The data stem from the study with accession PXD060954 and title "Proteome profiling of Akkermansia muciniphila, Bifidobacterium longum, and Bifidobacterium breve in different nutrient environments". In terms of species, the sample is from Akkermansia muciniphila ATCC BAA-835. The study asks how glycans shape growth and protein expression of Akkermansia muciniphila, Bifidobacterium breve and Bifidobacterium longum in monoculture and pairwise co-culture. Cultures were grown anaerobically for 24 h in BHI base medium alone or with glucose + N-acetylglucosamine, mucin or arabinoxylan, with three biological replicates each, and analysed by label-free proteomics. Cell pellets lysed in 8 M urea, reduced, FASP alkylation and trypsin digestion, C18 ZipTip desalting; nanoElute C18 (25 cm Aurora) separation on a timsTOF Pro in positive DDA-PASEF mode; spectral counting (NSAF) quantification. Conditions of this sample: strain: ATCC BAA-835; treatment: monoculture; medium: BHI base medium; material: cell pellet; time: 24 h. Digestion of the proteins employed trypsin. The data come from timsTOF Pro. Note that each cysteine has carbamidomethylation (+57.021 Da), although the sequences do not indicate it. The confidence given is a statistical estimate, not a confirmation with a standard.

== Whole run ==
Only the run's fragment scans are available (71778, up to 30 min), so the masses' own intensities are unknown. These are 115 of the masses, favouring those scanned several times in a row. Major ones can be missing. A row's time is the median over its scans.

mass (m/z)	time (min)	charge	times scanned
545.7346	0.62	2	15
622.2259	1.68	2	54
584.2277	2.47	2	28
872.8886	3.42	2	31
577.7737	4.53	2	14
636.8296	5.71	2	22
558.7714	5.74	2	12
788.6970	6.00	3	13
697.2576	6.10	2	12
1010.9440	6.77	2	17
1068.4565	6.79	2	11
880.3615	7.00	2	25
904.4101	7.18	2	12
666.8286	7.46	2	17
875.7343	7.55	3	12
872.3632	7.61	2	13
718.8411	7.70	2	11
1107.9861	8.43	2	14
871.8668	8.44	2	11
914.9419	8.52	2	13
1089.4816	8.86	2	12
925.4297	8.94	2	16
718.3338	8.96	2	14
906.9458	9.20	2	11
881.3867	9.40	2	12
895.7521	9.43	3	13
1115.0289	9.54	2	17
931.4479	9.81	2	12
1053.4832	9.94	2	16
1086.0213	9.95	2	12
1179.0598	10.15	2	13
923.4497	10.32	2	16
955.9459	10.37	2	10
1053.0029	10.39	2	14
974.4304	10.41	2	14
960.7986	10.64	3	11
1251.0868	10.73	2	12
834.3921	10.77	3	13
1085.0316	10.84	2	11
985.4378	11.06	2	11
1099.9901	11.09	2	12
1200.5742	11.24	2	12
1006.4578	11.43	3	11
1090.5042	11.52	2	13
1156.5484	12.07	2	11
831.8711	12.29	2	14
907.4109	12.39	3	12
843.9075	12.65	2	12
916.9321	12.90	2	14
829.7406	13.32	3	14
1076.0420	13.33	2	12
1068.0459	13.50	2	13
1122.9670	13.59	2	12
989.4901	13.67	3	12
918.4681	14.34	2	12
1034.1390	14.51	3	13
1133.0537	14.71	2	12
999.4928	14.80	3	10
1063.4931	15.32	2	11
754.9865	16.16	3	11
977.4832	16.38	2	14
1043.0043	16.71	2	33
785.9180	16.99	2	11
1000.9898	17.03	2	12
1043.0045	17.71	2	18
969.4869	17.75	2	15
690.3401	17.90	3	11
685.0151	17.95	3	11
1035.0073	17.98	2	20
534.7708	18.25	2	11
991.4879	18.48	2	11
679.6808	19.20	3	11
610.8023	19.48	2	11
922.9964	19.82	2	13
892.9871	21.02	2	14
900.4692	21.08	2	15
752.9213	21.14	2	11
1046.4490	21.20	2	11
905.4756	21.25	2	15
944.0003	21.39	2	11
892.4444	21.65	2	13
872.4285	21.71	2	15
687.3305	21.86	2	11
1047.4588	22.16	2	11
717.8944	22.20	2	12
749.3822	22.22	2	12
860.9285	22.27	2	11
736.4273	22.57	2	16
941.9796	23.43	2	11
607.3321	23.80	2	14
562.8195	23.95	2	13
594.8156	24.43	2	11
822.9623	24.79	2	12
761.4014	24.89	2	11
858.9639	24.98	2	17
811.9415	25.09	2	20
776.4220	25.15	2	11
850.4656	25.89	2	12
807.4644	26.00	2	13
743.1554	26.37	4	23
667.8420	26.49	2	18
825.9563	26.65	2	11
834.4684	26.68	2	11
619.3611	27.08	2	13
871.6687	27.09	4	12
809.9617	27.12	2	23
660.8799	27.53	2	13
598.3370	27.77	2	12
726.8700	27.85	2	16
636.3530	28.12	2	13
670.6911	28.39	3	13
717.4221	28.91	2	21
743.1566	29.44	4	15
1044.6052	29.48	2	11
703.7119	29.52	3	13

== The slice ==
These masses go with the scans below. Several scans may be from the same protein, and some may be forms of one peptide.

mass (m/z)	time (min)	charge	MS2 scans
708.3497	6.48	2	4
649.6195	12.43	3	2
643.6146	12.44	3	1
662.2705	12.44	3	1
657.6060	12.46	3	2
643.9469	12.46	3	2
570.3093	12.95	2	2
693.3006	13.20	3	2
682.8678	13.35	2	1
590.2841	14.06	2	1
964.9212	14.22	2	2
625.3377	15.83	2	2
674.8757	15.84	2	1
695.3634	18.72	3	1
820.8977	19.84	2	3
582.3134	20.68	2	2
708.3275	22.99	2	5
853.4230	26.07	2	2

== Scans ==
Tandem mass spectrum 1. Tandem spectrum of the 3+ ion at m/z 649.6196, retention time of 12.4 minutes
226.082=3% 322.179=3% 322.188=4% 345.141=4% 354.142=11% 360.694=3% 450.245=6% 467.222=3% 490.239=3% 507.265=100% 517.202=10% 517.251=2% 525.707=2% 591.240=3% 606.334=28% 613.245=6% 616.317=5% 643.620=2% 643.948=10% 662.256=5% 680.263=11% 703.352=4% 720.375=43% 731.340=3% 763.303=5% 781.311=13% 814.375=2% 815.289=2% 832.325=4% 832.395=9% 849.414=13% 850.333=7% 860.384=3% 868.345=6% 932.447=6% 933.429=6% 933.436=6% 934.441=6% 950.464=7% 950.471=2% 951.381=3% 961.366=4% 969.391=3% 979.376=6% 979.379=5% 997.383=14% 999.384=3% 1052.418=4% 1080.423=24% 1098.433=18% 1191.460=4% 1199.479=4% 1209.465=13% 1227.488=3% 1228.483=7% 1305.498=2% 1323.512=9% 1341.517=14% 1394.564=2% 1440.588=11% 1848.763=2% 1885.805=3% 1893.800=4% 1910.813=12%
Explained peaks:
322.188,y2
450.245,y3
507.265,y4
606.334,y5
720.375,y6
360.694,y6^2
849.414,y7
950.471,y8
354.142,b3
517.202,b4
680.263,b5
781.311,b6
868.345,b7
997.383,b8
1098.433,b9
1227.488,b10
1341.517,b11
1440.588,b12
490.239,y4-17
703.352,y6-17
832.395,y7-17
932.447,y8-18
933.436,y8-17
467.222,y8-17^2
662.256,b5-18
763.303,b6-18
850.333,b7-18
979.379,b8-18
1080.423,b9-18
1209.465,b10-18
1323.512,b11-18
969.391,a8
1199.479,a10
643.620,parent-18^3
643.948,parent-17^3
345.141,int TEN
934.441,y8-17 iso1
Interpretation: TDHYYTSETENVGQFR (very strong, 99%)

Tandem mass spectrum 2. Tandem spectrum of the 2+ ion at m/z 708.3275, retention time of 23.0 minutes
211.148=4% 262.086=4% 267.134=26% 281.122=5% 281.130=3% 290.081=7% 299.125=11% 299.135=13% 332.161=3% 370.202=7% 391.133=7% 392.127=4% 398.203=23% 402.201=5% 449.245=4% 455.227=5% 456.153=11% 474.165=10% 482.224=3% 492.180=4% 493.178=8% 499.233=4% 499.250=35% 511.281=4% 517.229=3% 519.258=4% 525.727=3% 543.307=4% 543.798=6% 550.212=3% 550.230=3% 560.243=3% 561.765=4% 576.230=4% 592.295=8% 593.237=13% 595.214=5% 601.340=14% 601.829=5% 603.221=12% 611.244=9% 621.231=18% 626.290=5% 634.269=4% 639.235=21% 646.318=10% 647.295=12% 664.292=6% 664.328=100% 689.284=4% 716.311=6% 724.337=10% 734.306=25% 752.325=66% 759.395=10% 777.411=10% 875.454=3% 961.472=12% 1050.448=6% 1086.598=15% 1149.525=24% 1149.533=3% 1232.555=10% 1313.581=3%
Explained peaks:
267.134,y2
664.328,y6
777.411,y7
290.081,b2
391.133,b3
492.180,b4
639.235,b5
752.325,b6
1050.448,b9
1149.525,b10
646.318,y6-18
647.295,y6-17
759.395,y7-18
474.165,b4-18
621.231,b5-18
734.306,b6-18
1232.555,b11-18
262.086,a2
611.244,a5
724.337,a6
281.122,int PSN-18
299.135,int PSN
398.203,int PSNV
499.250,int PSNVT
Interpretation: CETTFIPSNVTF (very strong, 99%)

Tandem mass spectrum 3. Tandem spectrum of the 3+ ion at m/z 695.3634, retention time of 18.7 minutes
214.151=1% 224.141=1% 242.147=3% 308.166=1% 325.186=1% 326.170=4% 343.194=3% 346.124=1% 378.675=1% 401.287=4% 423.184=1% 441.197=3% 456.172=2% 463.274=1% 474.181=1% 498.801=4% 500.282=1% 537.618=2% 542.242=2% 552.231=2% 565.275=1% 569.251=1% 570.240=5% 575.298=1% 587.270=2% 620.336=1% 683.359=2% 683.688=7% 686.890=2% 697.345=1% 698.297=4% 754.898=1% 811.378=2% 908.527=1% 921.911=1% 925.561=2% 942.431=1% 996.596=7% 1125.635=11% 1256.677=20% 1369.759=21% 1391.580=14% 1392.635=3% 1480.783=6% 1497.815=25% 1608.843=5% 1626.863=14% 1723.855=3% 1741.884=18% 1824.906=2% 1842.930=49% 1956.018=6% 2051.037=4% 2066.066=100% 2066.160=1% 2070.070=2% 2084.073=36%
Explained peaks:
401.287,y3
925.561,y8
996.596,y9
498.801,y9^2
1125.635,y10
1256.677,y11
1369.759,y12
1497.815,y13
1626.863,y14
1741.884,y15
1842.930,y16
1956.018,y17
242.147,b2
343.194,b3
587.270,b5
908.527,y8-17
620.336,y11-17^2
1480.783,y13-17
1608.843,y14-18
1723.855,y15-18
1824.906,y16-18
224.141,b2-18
325.186,b3-18
326.170,b3-17
441.197,b4-17
569.251,b5-18
570.240,b5-17
698.297,b6-17
811.378,b7-17
942.431,b8-17
2084.073,parent
346.124,int TDE
474.181,int TDEQ
Interpretation: QLTDEQLMEAGVRPDLIR (very strong, 99%)

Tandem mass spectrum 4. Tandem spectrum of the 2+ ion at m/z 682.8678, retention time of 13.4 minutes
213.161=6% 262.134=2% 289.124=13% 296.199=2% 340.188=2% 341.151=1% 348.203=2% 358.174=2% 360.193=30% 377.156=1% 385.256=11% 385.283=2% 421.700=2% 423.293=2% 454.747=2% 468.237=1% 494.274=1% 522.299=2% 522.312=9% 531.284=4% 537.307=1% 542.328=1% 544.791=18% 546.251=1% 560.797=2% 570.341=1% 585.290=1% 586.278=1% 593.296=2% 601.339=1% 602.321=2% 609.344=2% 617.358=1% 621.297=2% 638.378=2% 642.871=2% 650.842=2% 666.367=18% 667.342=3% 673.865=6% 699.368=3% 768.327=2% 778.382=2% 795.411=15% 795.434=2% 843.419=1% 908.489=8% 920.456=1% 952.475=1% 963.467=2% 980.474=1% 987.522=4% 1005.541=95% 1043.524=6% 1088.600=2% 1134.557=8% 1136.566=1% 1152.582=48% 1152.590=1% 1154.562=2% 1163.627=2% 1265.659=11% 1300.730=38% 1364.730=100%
Explained peaks:
385.256,y3
522.312,y4
609.344,y5
666.367,y6
795.411,y7
908.489,y8
454.747,y8^2
1005.541,y9
1152.582,y10
1265.659,y11
213.161,b2
360.193,b3
570.341,b5
699.368,b6
843.419,b8
980.474,b9
778.382,y7-17
987.522,y9-18
494.274,y9-18^2
1134.557,y10-18
673.865,parent-18^2
1364.730,parent
340.188,int PLE
348.203,int HPL
358.174,int IM(+15.99)P
621.297,int PLEGSH
Interpretation: VIM(+15.99)PLEGSHPLR (very strong, 99%)

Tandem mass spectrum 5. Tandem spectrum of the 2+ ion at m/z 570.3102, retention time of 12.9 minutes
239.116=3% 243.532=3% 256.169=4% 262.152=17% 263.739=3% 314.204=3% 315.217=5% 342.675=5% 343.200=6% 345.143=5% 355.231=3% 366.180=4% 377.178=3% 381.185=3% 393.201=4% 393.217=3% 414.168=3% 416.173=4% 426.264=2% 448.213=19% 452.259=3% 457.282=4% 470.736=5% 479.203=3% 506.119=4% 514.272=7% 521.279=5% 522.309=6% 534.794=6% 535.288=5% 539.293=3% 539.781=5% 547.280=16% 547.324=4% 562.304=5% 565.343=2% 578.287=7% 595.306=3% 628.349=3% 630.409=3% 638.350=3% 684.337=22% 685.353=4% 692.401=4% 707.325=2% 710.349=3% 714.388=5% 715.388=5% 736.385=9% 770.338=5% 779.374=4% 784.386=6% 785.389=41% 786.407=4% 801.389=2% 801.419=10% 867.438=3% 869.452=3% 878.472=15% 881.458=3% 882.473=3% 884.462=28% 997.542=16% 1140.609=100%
Explained peaks:
262.152,y2
377.178,y3
448.213,y4
547.280,y5
684.337,y6
342.675,y6^2
785.389,y7
393.201,y7^2
884.462,y8
997.542,y9
534.794,y10^2
256.169,b3
355.231,b4
692.401,b7
878.472,b9
867.438,y8-17
239.116,int TH
Interpretation: AAIVTHVADSR (very strong, 99%)

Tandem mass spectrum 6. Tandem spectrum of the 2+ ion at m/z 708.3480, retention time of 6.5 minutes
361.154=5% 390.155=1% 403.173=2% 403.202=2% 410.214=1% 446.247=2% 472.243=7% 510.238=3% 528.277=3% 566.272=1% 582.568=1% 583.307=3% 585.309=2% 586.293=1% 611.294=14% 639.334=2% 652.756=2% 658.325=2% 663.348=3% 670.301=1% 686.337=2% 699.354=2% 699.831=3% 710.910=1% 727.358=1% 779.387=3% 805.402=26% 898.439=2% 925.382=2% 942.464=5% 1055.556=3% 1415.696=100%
Explained peaks:
805.402,y7
403.202,y7^2
942.464,y8
1055.556,y9
528.277,y9^2
361.154,b3
611.294,b5
779.387,b7
699.354,parent-18^2
699.831,parent-17^2
1415.696,parent
Interpretation: TCVLHPASHTHR (strong, 90%)

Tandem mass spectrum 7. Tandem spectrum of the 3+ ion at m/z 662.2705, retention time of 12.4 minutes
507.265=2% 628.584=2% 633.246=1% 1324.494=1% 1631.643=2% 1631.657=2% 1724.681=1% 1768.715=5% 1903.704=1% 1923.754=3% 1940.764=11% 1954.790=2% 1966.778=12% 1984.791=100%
Explained peaks:
507.265,y4
1631.657,y13
1768.715,y14
628.584,y15^3
1984.791,parent
Interpretation: TDHYYTSETENVGQFR with a calcium ion in place of two protons (+37.947 Da) (unlocalised) (weak, 40%)

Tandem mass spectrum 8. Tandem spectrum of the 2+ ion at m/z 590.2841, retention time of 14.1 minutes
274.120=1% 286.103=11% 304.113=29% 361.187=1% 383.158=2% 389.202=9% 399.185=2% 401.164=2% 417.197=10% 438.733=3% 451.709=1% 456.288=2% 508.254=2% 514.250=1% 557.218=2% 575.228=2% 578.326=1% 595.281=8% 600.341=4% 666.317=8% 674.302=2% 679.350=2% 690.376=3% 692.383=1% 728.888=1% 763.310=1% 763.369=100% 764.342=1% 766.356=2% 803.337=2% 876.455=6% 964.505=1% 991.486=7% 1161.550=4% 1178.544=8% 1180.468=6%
Explained peaks:
361.187,y3
508.254,y4
595.281,y5
666.317,y6
763.369,y7
876.455,y8
438.733,y8^2
991.486,y9
304.113,b3
417.197,b4
514.250,b5
286.103,b3-18
399.185,b4-18
389.202,a4
Interpretation: STDLPASFEGR (very strong, 99%)

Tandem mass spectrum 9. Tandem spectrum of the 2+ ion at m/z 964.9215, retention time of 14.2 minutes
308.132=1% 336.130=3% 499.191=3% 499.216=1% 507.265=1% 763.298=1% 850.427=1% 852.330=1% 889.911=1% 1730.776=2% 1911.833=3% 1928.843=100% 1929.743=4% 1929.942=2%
Explained peaks:
507.265,y4
1730.776,y14
336.130,b3
499.191,b4
763.298,b6
308.132,a3
1928.843,parent
Interpretation: T(-18.01)DHYYTSETENVGQFR (very weak, 25%) or TD(-18.01)HYYTSETENVGQFR (very weak, 15%)

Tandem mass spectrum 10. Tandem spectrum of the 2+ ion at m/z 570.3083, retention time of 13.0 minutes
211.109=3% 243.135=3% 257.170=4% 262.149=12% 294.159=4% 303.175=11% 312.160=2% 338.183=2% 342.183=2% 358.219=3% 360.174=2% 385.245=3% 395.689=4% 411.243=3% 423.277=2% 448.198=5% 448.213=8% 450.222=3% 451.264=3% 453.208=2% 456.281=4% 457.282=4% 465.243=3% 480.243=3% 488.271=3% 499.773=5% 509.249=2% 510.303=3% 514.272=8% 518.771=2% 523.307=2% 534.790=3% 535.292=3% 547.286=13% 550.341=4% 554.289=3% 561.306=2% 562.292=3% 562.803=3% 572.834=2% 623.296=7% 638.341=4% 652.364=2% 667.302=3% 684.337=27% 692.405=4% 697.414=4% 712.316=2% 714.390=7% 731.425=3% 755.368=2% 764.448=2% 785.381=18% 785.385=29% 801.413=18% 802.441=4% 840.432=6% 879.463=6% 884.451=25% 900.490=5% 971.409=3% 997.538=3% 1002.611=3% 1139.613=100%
The same precursor as scan 5 and at about the same time. Shared peaks include that scan's y2, y4, y5, y6, y7, y8, y9 and y10^2.
Explained peaks:
262.149,y2
448.213,y4
547.286,y5
684.337,y6
785.385,y7
884.451,y8
997.538,y9
534.790,y10^2
456.281,b5
692.405,b7
561.306,parent-18^2
1139.613,parent
338.183,int VTH
385.245,int AIVT
451.264,int IVTH
535.292,y10^2 iso1
Interpretation: AAIVTHVADSR (very strong, 99%)

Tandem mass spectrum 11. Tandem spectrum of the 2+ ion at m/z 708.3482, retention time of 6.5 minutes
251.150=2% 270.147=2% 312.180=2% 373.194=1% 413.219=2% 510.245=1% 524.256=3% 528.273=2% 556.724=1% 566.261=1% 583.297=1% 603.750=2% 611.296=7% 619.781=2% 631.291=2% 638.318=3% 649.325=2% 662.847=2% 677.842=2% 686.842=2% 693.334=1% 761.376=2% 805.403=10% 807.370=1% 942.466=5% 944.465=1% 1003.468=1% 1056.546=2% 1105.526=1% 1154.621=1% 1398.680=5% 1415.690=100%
Same precursor as scan 6 and at about the same time. The peaks in common include that scan's b5, y7, y8 and y9^2.
Explained peaks:
312.180,y2
413.219,y3
805.403,y7
942.466,y8
528.273,y9^2
1154.621,y10
611.296,b5
1003.468,b9
649.325,y11-17^2
761.376,b7-18
583.297,a5
1415.690,parent
Interpretation: TCVLHPASHTHR (very strong, 99%)

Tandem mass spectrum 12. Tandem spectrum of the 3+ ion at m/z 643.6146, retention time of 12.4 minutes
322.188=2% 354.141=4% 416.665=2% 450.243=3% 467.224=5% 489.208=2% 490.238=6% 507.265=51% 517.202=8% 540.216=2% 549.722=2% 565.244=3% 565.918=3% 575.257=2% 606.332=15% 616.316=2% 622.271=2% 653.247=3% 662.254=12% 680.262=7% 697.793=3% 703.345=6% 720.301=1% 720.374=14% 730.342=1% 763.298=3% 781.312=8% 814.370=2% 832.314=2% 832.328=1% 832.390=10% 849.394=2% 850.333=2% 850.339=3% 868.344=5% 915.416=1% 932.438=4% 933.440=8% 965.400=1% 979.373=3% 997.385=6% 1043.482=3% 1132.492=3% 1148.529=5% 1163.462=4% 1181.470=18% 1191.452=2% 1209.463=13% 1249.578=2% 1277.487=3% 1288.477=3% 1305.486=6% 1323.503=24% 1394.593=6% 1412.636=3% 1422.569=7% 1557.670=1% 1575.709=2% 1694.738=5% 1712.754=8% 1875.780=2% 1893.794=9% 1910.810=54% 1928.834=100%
Relative to scan 1, the neutral mass is about 18.01 Da lighter. The peaks in common include scan 1's b6, b7, b8, y2, y3, y4, y5 and y6. Moved by the same mass: that scan's b10 to 1209.463, b11 to 1323.503, b12 to 1422.569.
Explained peaks:
322.188,y2
450.243,y3
507.265,y4
606.332,y5
720.374,y6
1148.529,y10
1249.578,y11
1412.636,y12
1575.709,y13
1712.754,y14
354.141,b3
517.202,b4
680.262,b5
781.312,b6
868.344,b7
997.385,b8
1209.463,b10
1323.503,b11
662.254,b11^2
1422.569,b12
490.238,y4-17
703.345,y6-17
832.390,y7-17
1043.482,y9-18
1694.738,y14-18
763.298,b6-18
850.339,b7-18
979.373,b8-18
1191.452,b10-18
1305.486,b11-18
653.247,b11-18^2
489.208,a4
1181.470,a10
1928.834,parent
Interpretation: TDHYYTSET(-18.01)ENVGQFR (weak, 50%) or TDHYYTSETE(-18.01)NVGQFR (very weak, 35%)

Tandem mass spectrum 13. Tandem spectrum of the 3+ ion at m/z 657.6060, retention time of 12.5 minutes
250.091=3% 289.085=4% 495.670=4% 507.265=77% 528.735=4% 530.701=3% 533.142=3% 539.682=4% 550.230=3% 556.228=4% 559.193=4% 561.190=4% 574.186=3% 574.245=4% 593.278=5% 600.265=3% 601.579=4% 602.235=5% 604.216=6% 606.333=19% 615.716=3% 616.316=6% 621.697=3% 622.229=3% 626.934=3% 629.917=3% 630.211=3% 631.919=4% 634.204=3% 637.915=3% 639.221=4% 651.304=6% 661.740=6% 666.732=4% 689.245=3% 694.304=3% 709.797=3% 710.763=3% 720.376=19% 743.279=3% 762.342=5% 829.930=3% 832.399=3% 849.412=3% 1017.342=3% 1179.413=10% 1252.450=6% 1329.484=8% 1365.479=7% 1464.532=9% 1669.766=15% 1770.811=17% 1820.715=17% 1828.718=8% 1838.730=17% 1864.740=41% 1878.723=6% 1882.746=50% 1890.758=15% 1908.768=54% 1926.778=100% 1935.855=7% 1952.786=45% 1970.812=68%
Explained peaks: nothing assigned
Interpretation: no reliable match

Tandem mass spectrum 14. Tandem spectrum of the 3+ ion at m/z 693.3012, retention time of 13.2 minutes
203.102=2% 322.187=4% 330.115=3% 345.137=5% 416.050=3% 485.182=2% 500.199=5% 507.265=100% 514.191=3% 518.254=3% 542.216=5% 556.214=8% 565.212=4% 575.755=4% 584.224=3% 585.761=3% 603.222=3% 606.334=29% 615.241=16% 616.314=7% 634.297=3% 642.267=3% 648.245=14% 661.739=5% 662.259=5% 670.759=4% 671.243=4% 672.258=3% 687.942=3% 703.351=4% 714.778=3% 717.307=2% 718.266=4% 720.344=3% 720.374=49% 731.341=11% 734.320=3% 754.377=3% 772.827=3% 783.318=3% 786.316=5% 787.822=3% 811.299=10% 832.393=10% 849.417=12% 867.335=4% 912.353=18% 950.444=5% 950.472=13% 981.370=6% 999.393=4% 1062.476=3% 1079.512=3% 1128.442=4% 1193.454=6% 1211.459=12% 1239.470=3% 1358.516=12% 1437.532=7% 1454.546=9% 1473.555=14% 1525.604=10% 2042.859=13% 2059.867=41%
Relative to scan 1, the neutral mass is about 131.04 Da heavier. The peaks in common include scan 1's y2, y4, y5, y6, y7 and y8. Moved by the same mass: that scan's b3 to 485.182 (b4 here), b4 to 648.245 (b5 here), b5 to 811.299 (b6 here), b6 to 912.353 (b7 here), b7 to 999.393 (b8 here).
Explained peaks:
322.187,y2
507.265,y4
606.334,y5
720.374,y6
849.417,y7
950.472,y8
1079.512,y9
634.297,y11^2
485.182,b4
648.245,b5
811.299,b6
912.353,b7
999.393,b8
500.199,b8^2
1128.442,b9
615.241,b10^2
1358.516,b11
786.316,b13^2
703.351,y6-17
832.393,y7-17
1062.476,y9-17
330.115,b3-18
981.370,b8-18
1211.459,b10-18
670.759,b11-18^2
1454.546,b12-18
345.137,int TEN
Interpretation: MTDHYYTSETENVGQFR (very strong, 99%)

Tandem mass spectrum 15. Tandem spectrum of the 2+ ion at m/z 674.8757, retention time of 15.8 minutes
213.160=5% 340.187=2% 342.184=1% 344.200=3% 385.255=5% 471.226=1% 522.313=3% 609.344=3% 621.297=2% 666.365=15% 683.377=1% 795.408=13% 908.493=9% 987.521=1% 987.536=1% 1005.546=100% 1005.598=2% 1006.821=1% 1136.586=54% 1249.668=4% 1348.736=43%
Relative to scan 4, the neutral mass is about 15.98 Da lighter. Shared peaks include scan 4's b2, y3, y4, y5, y6, y7, y8 and y9. Moved by the same mass: that scan's b3 to 344.200, b6 to 683.377, y10 to 1136.586, y11 to 1249.668.
Explained peaks:
385.255,y3
522.313,y4
609.344,y5
666.365,y6
795.408,y7
908.493,y8
1005.546,y9
1136.586,y10
1249.668,y11
213.160,b2
344.200,b3
683.377,b6
987.536,y9-18
1348.736,parent
340.187,int PLE
342.184,int IMP
471.226,int MPLE
621.297,int PLEGSH
Interpretation: VIMPLEGSHPLR (very strong, 99%)

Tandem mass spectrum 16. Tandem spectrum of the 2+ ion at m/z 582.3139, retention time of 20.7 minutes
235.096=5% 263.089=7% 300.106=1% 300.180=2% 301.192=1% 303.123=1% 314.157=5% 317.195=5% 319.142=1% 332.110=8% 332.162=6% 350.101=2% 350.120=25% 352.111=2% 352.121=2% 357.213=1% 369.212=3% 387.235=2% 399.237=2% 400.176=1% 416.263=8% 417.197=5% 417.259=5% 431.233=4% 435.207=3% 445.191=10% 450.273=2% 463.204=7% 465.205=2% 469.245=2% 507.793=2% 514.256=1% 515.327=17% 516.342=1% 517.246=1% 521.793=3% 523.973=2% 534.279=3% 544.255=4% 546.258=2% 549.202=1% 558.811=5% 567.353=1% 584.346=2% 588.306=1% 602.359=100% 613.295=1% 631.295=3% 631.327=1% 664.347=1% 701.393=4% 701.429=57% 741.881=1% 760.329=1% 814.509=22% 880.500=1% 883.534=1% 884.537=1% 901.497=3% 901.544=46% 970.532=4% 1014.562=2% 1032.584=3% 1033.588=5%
Explained peaks:
317.195,y3
416.263,y4
515.327,y5
602.359,y6
701.429,y7
814.509,y8
901.544,y9
1032.584,y10
263.089,b2
350.120,b3
463.204,b4
399.237,y4-17
584.346,y6-18
883.534,y9-18
884.537,y9-17
1014.562,y10-18
507.793,y10-18^2
332.110,b3-18
445.191,b4-18
544.255,b5-18
631.295,b6-18
235.096,a2
435.207,a4
332.162,int MSL
357.213,int SVVA
431.233,int MSLV
Interpretation: MMSLVSVVAAR (very strong, 99%)

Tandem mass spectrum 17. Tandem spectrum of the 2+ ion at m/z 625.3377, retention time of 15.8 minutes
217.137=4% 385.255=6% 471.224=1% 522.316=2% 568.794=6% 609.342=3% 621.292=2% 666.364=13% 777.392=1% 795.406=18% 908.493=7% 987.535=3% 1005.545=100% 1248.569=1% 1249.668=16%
Relative to scan 15, the neutral mass is about 99.08 Da lighter. Shared peaks include that scan's y3, y4, y5, y6, y7, y8 and y9.
Explained peaks:
385.255,y3
522.316,y4
609.342,y5
666.364,y6
795.406,y7
908.493,y8
1005.545,y9
568.794,y10^2
777.392,y7-18
987.535,y9-18
217.137,a2
1249.668,parent
471.224,int MPLE
621.292,int PLEGSH
Interpretation: IMPLEGSHPLR (very strong, 99%)

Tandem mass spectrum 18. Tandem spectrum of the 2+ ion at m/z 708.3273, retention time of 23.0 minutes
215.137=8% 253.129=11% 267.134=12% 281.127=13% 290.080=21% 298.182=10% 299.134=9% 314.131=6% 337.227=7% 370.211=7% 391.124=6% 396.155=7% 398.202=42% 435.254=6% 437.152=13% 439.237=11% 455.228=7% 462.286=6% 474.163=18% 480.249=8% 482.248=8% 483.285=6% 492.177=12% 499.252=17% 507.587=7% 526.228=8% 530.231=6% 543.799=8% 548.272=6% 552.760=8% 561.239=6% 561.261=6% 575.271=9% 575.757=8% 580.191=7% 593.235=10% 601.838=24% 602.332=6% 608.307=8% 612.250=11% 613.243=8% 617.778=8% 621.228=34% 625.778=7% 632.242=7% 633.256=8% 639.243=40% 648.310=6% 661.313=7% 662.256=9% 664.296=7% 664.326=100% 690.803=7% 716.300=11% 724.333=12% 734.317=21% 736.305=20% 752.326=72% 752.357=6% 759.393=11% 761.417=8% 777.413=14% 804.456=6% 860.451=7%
Same precursor as scan 2 and at about the same time. Recurring here: scan 2's b2, b3, b4, b5, b6, y2, y6 and y7.
Explained peaks:
267.134,y2
480.249,y4
664.326,y6
777.413,y7
290.080,b2
391.124,b3
492.177,b4
639.243,b5
752.326,b6
759.393,y7-18
474.163,b4-18
621.228,b5-18
734.317,b6-18
724.333,a6
299.134,int PSN
398.202,int PSNV
499.252,int PSNVT
Interpretation: CETTFIPSNVTF (very strong, 99%)

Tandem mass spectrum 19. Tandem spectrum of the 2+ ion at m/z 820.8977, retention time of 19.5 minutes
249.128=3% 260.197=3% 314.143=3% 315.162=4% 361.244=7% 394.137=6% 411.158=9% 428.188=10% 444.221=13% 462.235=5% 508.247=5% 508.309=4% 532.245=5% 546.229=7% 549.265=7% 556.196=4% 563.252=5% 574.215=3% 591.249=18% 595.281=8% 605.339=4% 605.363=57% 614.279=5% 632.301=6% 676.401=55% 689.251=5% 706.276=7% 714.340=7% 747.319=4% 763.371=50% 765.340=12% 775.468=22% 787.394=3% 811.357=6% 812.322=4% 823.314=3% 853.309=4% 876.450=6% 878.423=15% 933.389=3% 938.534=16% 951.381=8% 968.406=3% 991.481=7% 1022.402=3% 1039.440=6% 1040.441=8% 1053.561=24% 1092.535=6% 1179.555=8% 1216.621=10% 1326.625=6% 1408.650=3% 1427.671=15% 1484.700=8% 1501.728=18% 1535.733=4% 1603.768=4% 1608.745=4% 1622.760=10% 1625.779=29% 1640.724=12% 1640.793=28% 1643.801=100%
Against scan 8, the neutral mass is about 461.23 Da heavier. Shared peaks include that scan's y4, y5, y7, y8 and y9. Shifted by that mass: scan 8's b3 to 765.340 (b7 here), b4 to 878.423 (b8 here).
Explained peaks:
508.247,y4
595.281,y5
763.371,y7
876.450,y8
991.481,y9
1092.535,y10
1179.555,y11
1326.625,y12
1427.671,y13
714.340,y13^2
315.162,b3
462.235,b4
549.265,b5
765.340,b7
878.423,b8
444.221,b4-18
532.245,b5-17
632.301,b6-18
747.319,b7-18
1640.793,parent
Interpretation: NVTFSTDLPASFEGR (very strong, 99%)

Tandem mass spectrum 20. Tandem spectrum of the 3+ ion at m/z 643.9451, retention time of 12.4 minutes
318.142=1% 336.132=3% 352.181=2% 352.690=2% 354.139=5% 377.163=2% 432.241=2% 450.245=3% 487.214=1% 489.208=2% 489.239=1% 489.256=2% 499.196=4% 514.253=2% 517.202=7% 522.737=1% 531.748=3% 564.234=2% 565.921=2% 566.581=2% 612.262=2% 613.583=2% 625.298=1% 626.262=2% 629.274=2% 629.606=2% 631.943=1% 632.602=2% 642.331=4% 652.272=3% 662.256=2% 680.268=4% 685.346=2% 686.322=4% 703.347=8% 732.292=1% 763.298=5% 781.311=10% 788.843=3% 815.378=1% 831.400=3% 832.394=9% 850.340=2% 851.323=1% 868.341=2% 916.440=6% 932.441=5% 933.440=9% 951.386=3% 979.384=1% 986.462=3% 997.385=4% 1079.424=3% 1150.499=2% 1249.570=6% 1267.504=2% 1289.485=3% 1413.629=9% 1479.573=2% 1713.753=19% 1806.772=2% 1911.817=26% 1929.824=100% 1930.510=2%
Compared with scan 1, the neutral mass is about 17.02 Da lighter. Shared peaks include that scan's b3, b4, b5, b6, b7, b8 and y3. Moved by the same mass, divided by the ion's charge: scan 1's y6 to 703.347, y6^2 to 352.181, y7 to 832.394, y8 to 933.440.
Explained peaks:
450.245,y3
703.347,y6
352.181,y6^2
832.394,y7
933.440,y8
531.748,y9^2
1413.629,y12
788.843,y13^2
1713.753,y14
354.139,b3
517.202,b4
680.268,b5
781.311,b6
868.341,b7
997.385,b8
499.196,b8^2
489.256,y4-18
686.322,y6-17
815.378,y7-17
522.737,y9-18^2
336.132,b3-18
662.256,b5-18
763.298,b6-18
850.340,b7-18
979.384,b8-18
732.292,b13-17^2
489.208,a4
652.272,a5
1929.824,parent
Interpretation: TDHYYTSETEN(-17.03)VGQFR (moderate, 70%)

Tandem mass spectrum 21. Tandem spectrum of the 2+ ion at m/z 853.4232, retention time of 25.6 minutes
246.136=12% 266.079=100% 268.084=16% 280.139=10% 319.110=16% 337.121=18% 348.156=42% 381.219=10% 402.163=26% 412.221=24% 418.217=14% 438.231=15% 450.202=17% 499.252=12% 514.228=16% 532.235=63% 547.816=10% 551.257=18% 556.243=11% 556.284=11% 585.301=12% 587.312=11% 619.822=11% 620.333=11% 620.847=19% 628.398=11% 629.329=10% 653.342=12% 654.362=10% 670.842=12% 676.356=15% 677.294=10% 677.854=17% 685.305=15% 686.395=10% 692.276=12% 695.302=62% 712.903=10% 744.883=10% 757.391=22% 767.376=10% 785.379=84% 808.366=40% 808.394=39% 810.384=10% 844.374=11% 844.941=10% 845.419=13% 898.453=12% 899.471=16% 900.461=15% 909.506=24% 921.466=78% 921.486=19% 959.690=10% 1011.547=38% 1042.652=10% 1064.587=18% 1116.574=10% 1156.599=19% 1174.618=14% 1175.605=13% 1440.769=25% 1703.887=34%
Explained peaks:
266.079,y2
337.121,y3
450.202,y4
551.257,y5
695.302,y7
808.394,y8
921.466,y9
1174.618,y12
348.156,b3
532.235,b5
785.379,b8
898.453,b9
1011.547,b10
1440.769,b15
319.110,y3-18
677.294,y7-18
1156.599,y12-18
514.228,b5-18
767.376,b8-18
757.391,a8
438.231,int PSPGV
Interpretation: AEFPSPGVLLGSTLASC (very strong, 99%)

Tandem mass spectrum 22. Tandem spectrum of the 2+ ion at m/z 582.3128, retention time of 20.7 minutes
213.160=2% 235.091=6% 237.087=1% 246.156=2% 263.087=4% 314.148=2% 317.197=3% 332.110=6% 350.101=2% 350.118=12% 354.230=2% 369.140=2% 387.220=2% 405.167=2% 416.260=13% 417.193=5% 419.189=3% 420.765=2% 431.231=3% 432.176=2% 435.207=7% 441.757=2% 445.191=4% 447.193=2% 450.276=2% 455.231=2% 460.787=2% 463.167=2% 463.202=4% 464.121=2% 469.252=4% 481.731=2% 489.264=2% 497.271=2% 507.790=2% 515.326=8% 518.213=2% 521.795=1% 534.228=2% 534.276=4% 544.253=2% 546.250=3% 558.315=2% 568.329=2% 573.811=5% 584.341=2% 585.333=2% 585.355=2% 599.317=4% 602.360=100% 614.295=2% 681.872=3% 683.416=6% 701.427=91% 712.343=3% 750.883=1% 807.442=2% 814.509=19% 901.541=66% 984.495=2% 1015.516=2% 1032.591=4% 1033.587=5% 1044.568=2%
The same precursor as scan 16 and at about the same time. Recurring here: scan 16's b4, y4, y5, y6, y7, y8, y9 and y10.
Explained peaks:
246.156,y2
416.260,y4
515.326,y5
602.360,y6
701.427,y7
814.509,y8
901.541,y9
1032.591,y10
263.087,b2
350.118,b3
463.202,b4
584.341,y6-18
585.333,y6-17
683.416,y7-18
507.790,y10-18^2
332.110,b3-18
445.191,b4-18
544.253,b5-18
235.091,a2
435.207,a4
213.160,int LV
387.220,int SLVS
431.231,int MSLV
Interpretation: MMSLVSVVAAR (very strong, 99%)

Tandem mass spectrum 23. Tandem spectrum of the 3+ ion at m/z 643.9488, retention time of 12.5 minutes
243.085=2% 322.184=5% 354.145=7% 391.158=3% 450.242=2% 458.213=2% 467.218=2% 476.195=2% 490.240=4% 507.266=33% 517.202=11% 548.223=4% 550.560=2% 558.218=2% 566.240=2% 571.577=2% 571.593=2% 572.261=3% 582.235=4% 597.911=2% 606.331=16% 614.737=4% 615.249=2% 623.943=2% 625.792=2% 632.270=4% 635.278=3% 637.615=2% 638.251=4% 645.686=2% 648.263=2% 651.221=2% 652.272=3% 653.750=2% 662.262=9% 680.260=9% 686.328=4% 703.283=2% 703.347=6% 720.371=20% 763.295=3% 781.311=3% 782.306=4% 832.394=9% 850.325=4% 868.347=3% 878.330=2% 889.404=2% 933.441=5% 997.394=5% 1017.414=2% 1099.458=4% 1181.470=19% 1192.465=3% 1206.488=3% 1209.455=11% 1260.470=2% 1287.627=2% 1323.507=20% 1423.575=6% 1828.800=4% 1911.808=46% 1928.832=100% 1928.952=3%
Explained peaks:
322.184,y2
450.242,y3
507.266,y4
606.331,y5
703.347,y6
832.394,y7
933.441,y8
467.218,y8^2
625.792,y11^2
1828.800,y15
354.145,b3
517.202,b4
680.260,b5
781.311,b6
391.158,b6^2
868.347,b7
997.394,b8
1423.575,b12
490.240,y4-17
686.328,y6-17
458.213,y8-18^2
662.262,b5-18
763.295,b6-18
850.325,b7-18
1209.455,b10-18
653.750,b11-18^2
703.283,b12-18^2
652.272,a5
Interpretation: TDHYYTSETEN(-17.03)VGQFR (weak, 40%)

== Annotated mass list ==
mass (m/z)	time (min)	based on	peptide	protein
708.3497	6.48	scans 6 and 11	TCVLHPASHTHR	O-acetylhomoserine/O-acetylserine sulfhydrylase (B2UQ89)
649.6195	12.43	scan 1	TDHYYTSETENVGQFR	OsmC family protein (B2ULH2)
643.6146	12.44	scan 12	TDHYYTSET(-18.01)ENVGQFR (site uncertain)	OsmC family protein (B2ULH2)
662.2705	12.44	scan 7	TDHYYTSETENVGQFR, carrying a calcium ion in place of two protons (+37.947 Da) at an undetermined site (only a guess)	OsmC family protein (B2ULH2), if the peptide is right
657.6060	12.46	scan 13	unassigned	-
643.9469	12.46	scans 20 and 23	TDHYYTSETEN(-17.03)VGQFR (uncertain)	OsmC family protein (B2ULH2), if the peptide is right
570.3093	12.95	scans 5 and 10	AAIVTHVADSR	O-acetylhomoserine/O-acetylserine sulfhydrylase (B2UQ89)
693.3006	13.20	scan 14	MTDHYYTSETENVGQFR	OsmC family protein (B2ULH2)
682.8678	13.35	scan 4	VIM(+15.99)PLEGSHPLR	OsmC family protein (B2ULH2)
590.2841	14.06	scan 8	STDLPASFEGR	OsmC family protein (B2ULH2)
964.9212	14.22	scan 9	T(-18.01)DHYYTSETENVGQFR (only a guess)	OsmC family protein (B2ULH2), if the peptide is right
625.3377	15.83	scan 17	IMPLEGSHPLR	OsmC family protein (B2ULH2)
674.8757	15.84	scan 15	VIMPLEGSHPLR	OsmC family protein (B2ULH2)
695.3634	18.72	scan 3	QLTDEQLMEAGVRPDLIR	O-acetylhomoserine/O-acetylserine sulfhydrylase (B2UQ89)
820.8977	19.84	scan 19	NVTFSTDLPASFEGR	OsmC family protein (B2ULH2)
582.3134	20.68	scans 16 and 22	MMSLVSVVAAR	OsmC family protein (B2ULH2)
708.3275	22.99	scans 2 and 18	CETTFIPSNVTF	OsmC family protein (B2ULH2)
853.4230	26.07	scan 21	AEFPSPGVLLGSTLASC	OsmC family protein (B2ULH2)

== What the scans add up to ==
- Scans 1, 2, 4, 8, 12, 14, 15, 16, 17, 18, 19, 21 and 22: 9 peptides of OsmC family protein (Amuc_1538, B2ULH2). These scans cover residues 1-68 and 96-107 of its 136 residues. Scans 7, 9, 20 and 23 may belong here too.
- Scans 3, 5, 6, 10 and 11: 3 peptides of O-acetylhomoserine/O-acetylserine sulfhydrylase (Amuc_0790, B2UQ89). These scans cover residues 370-410 of its 433 residues.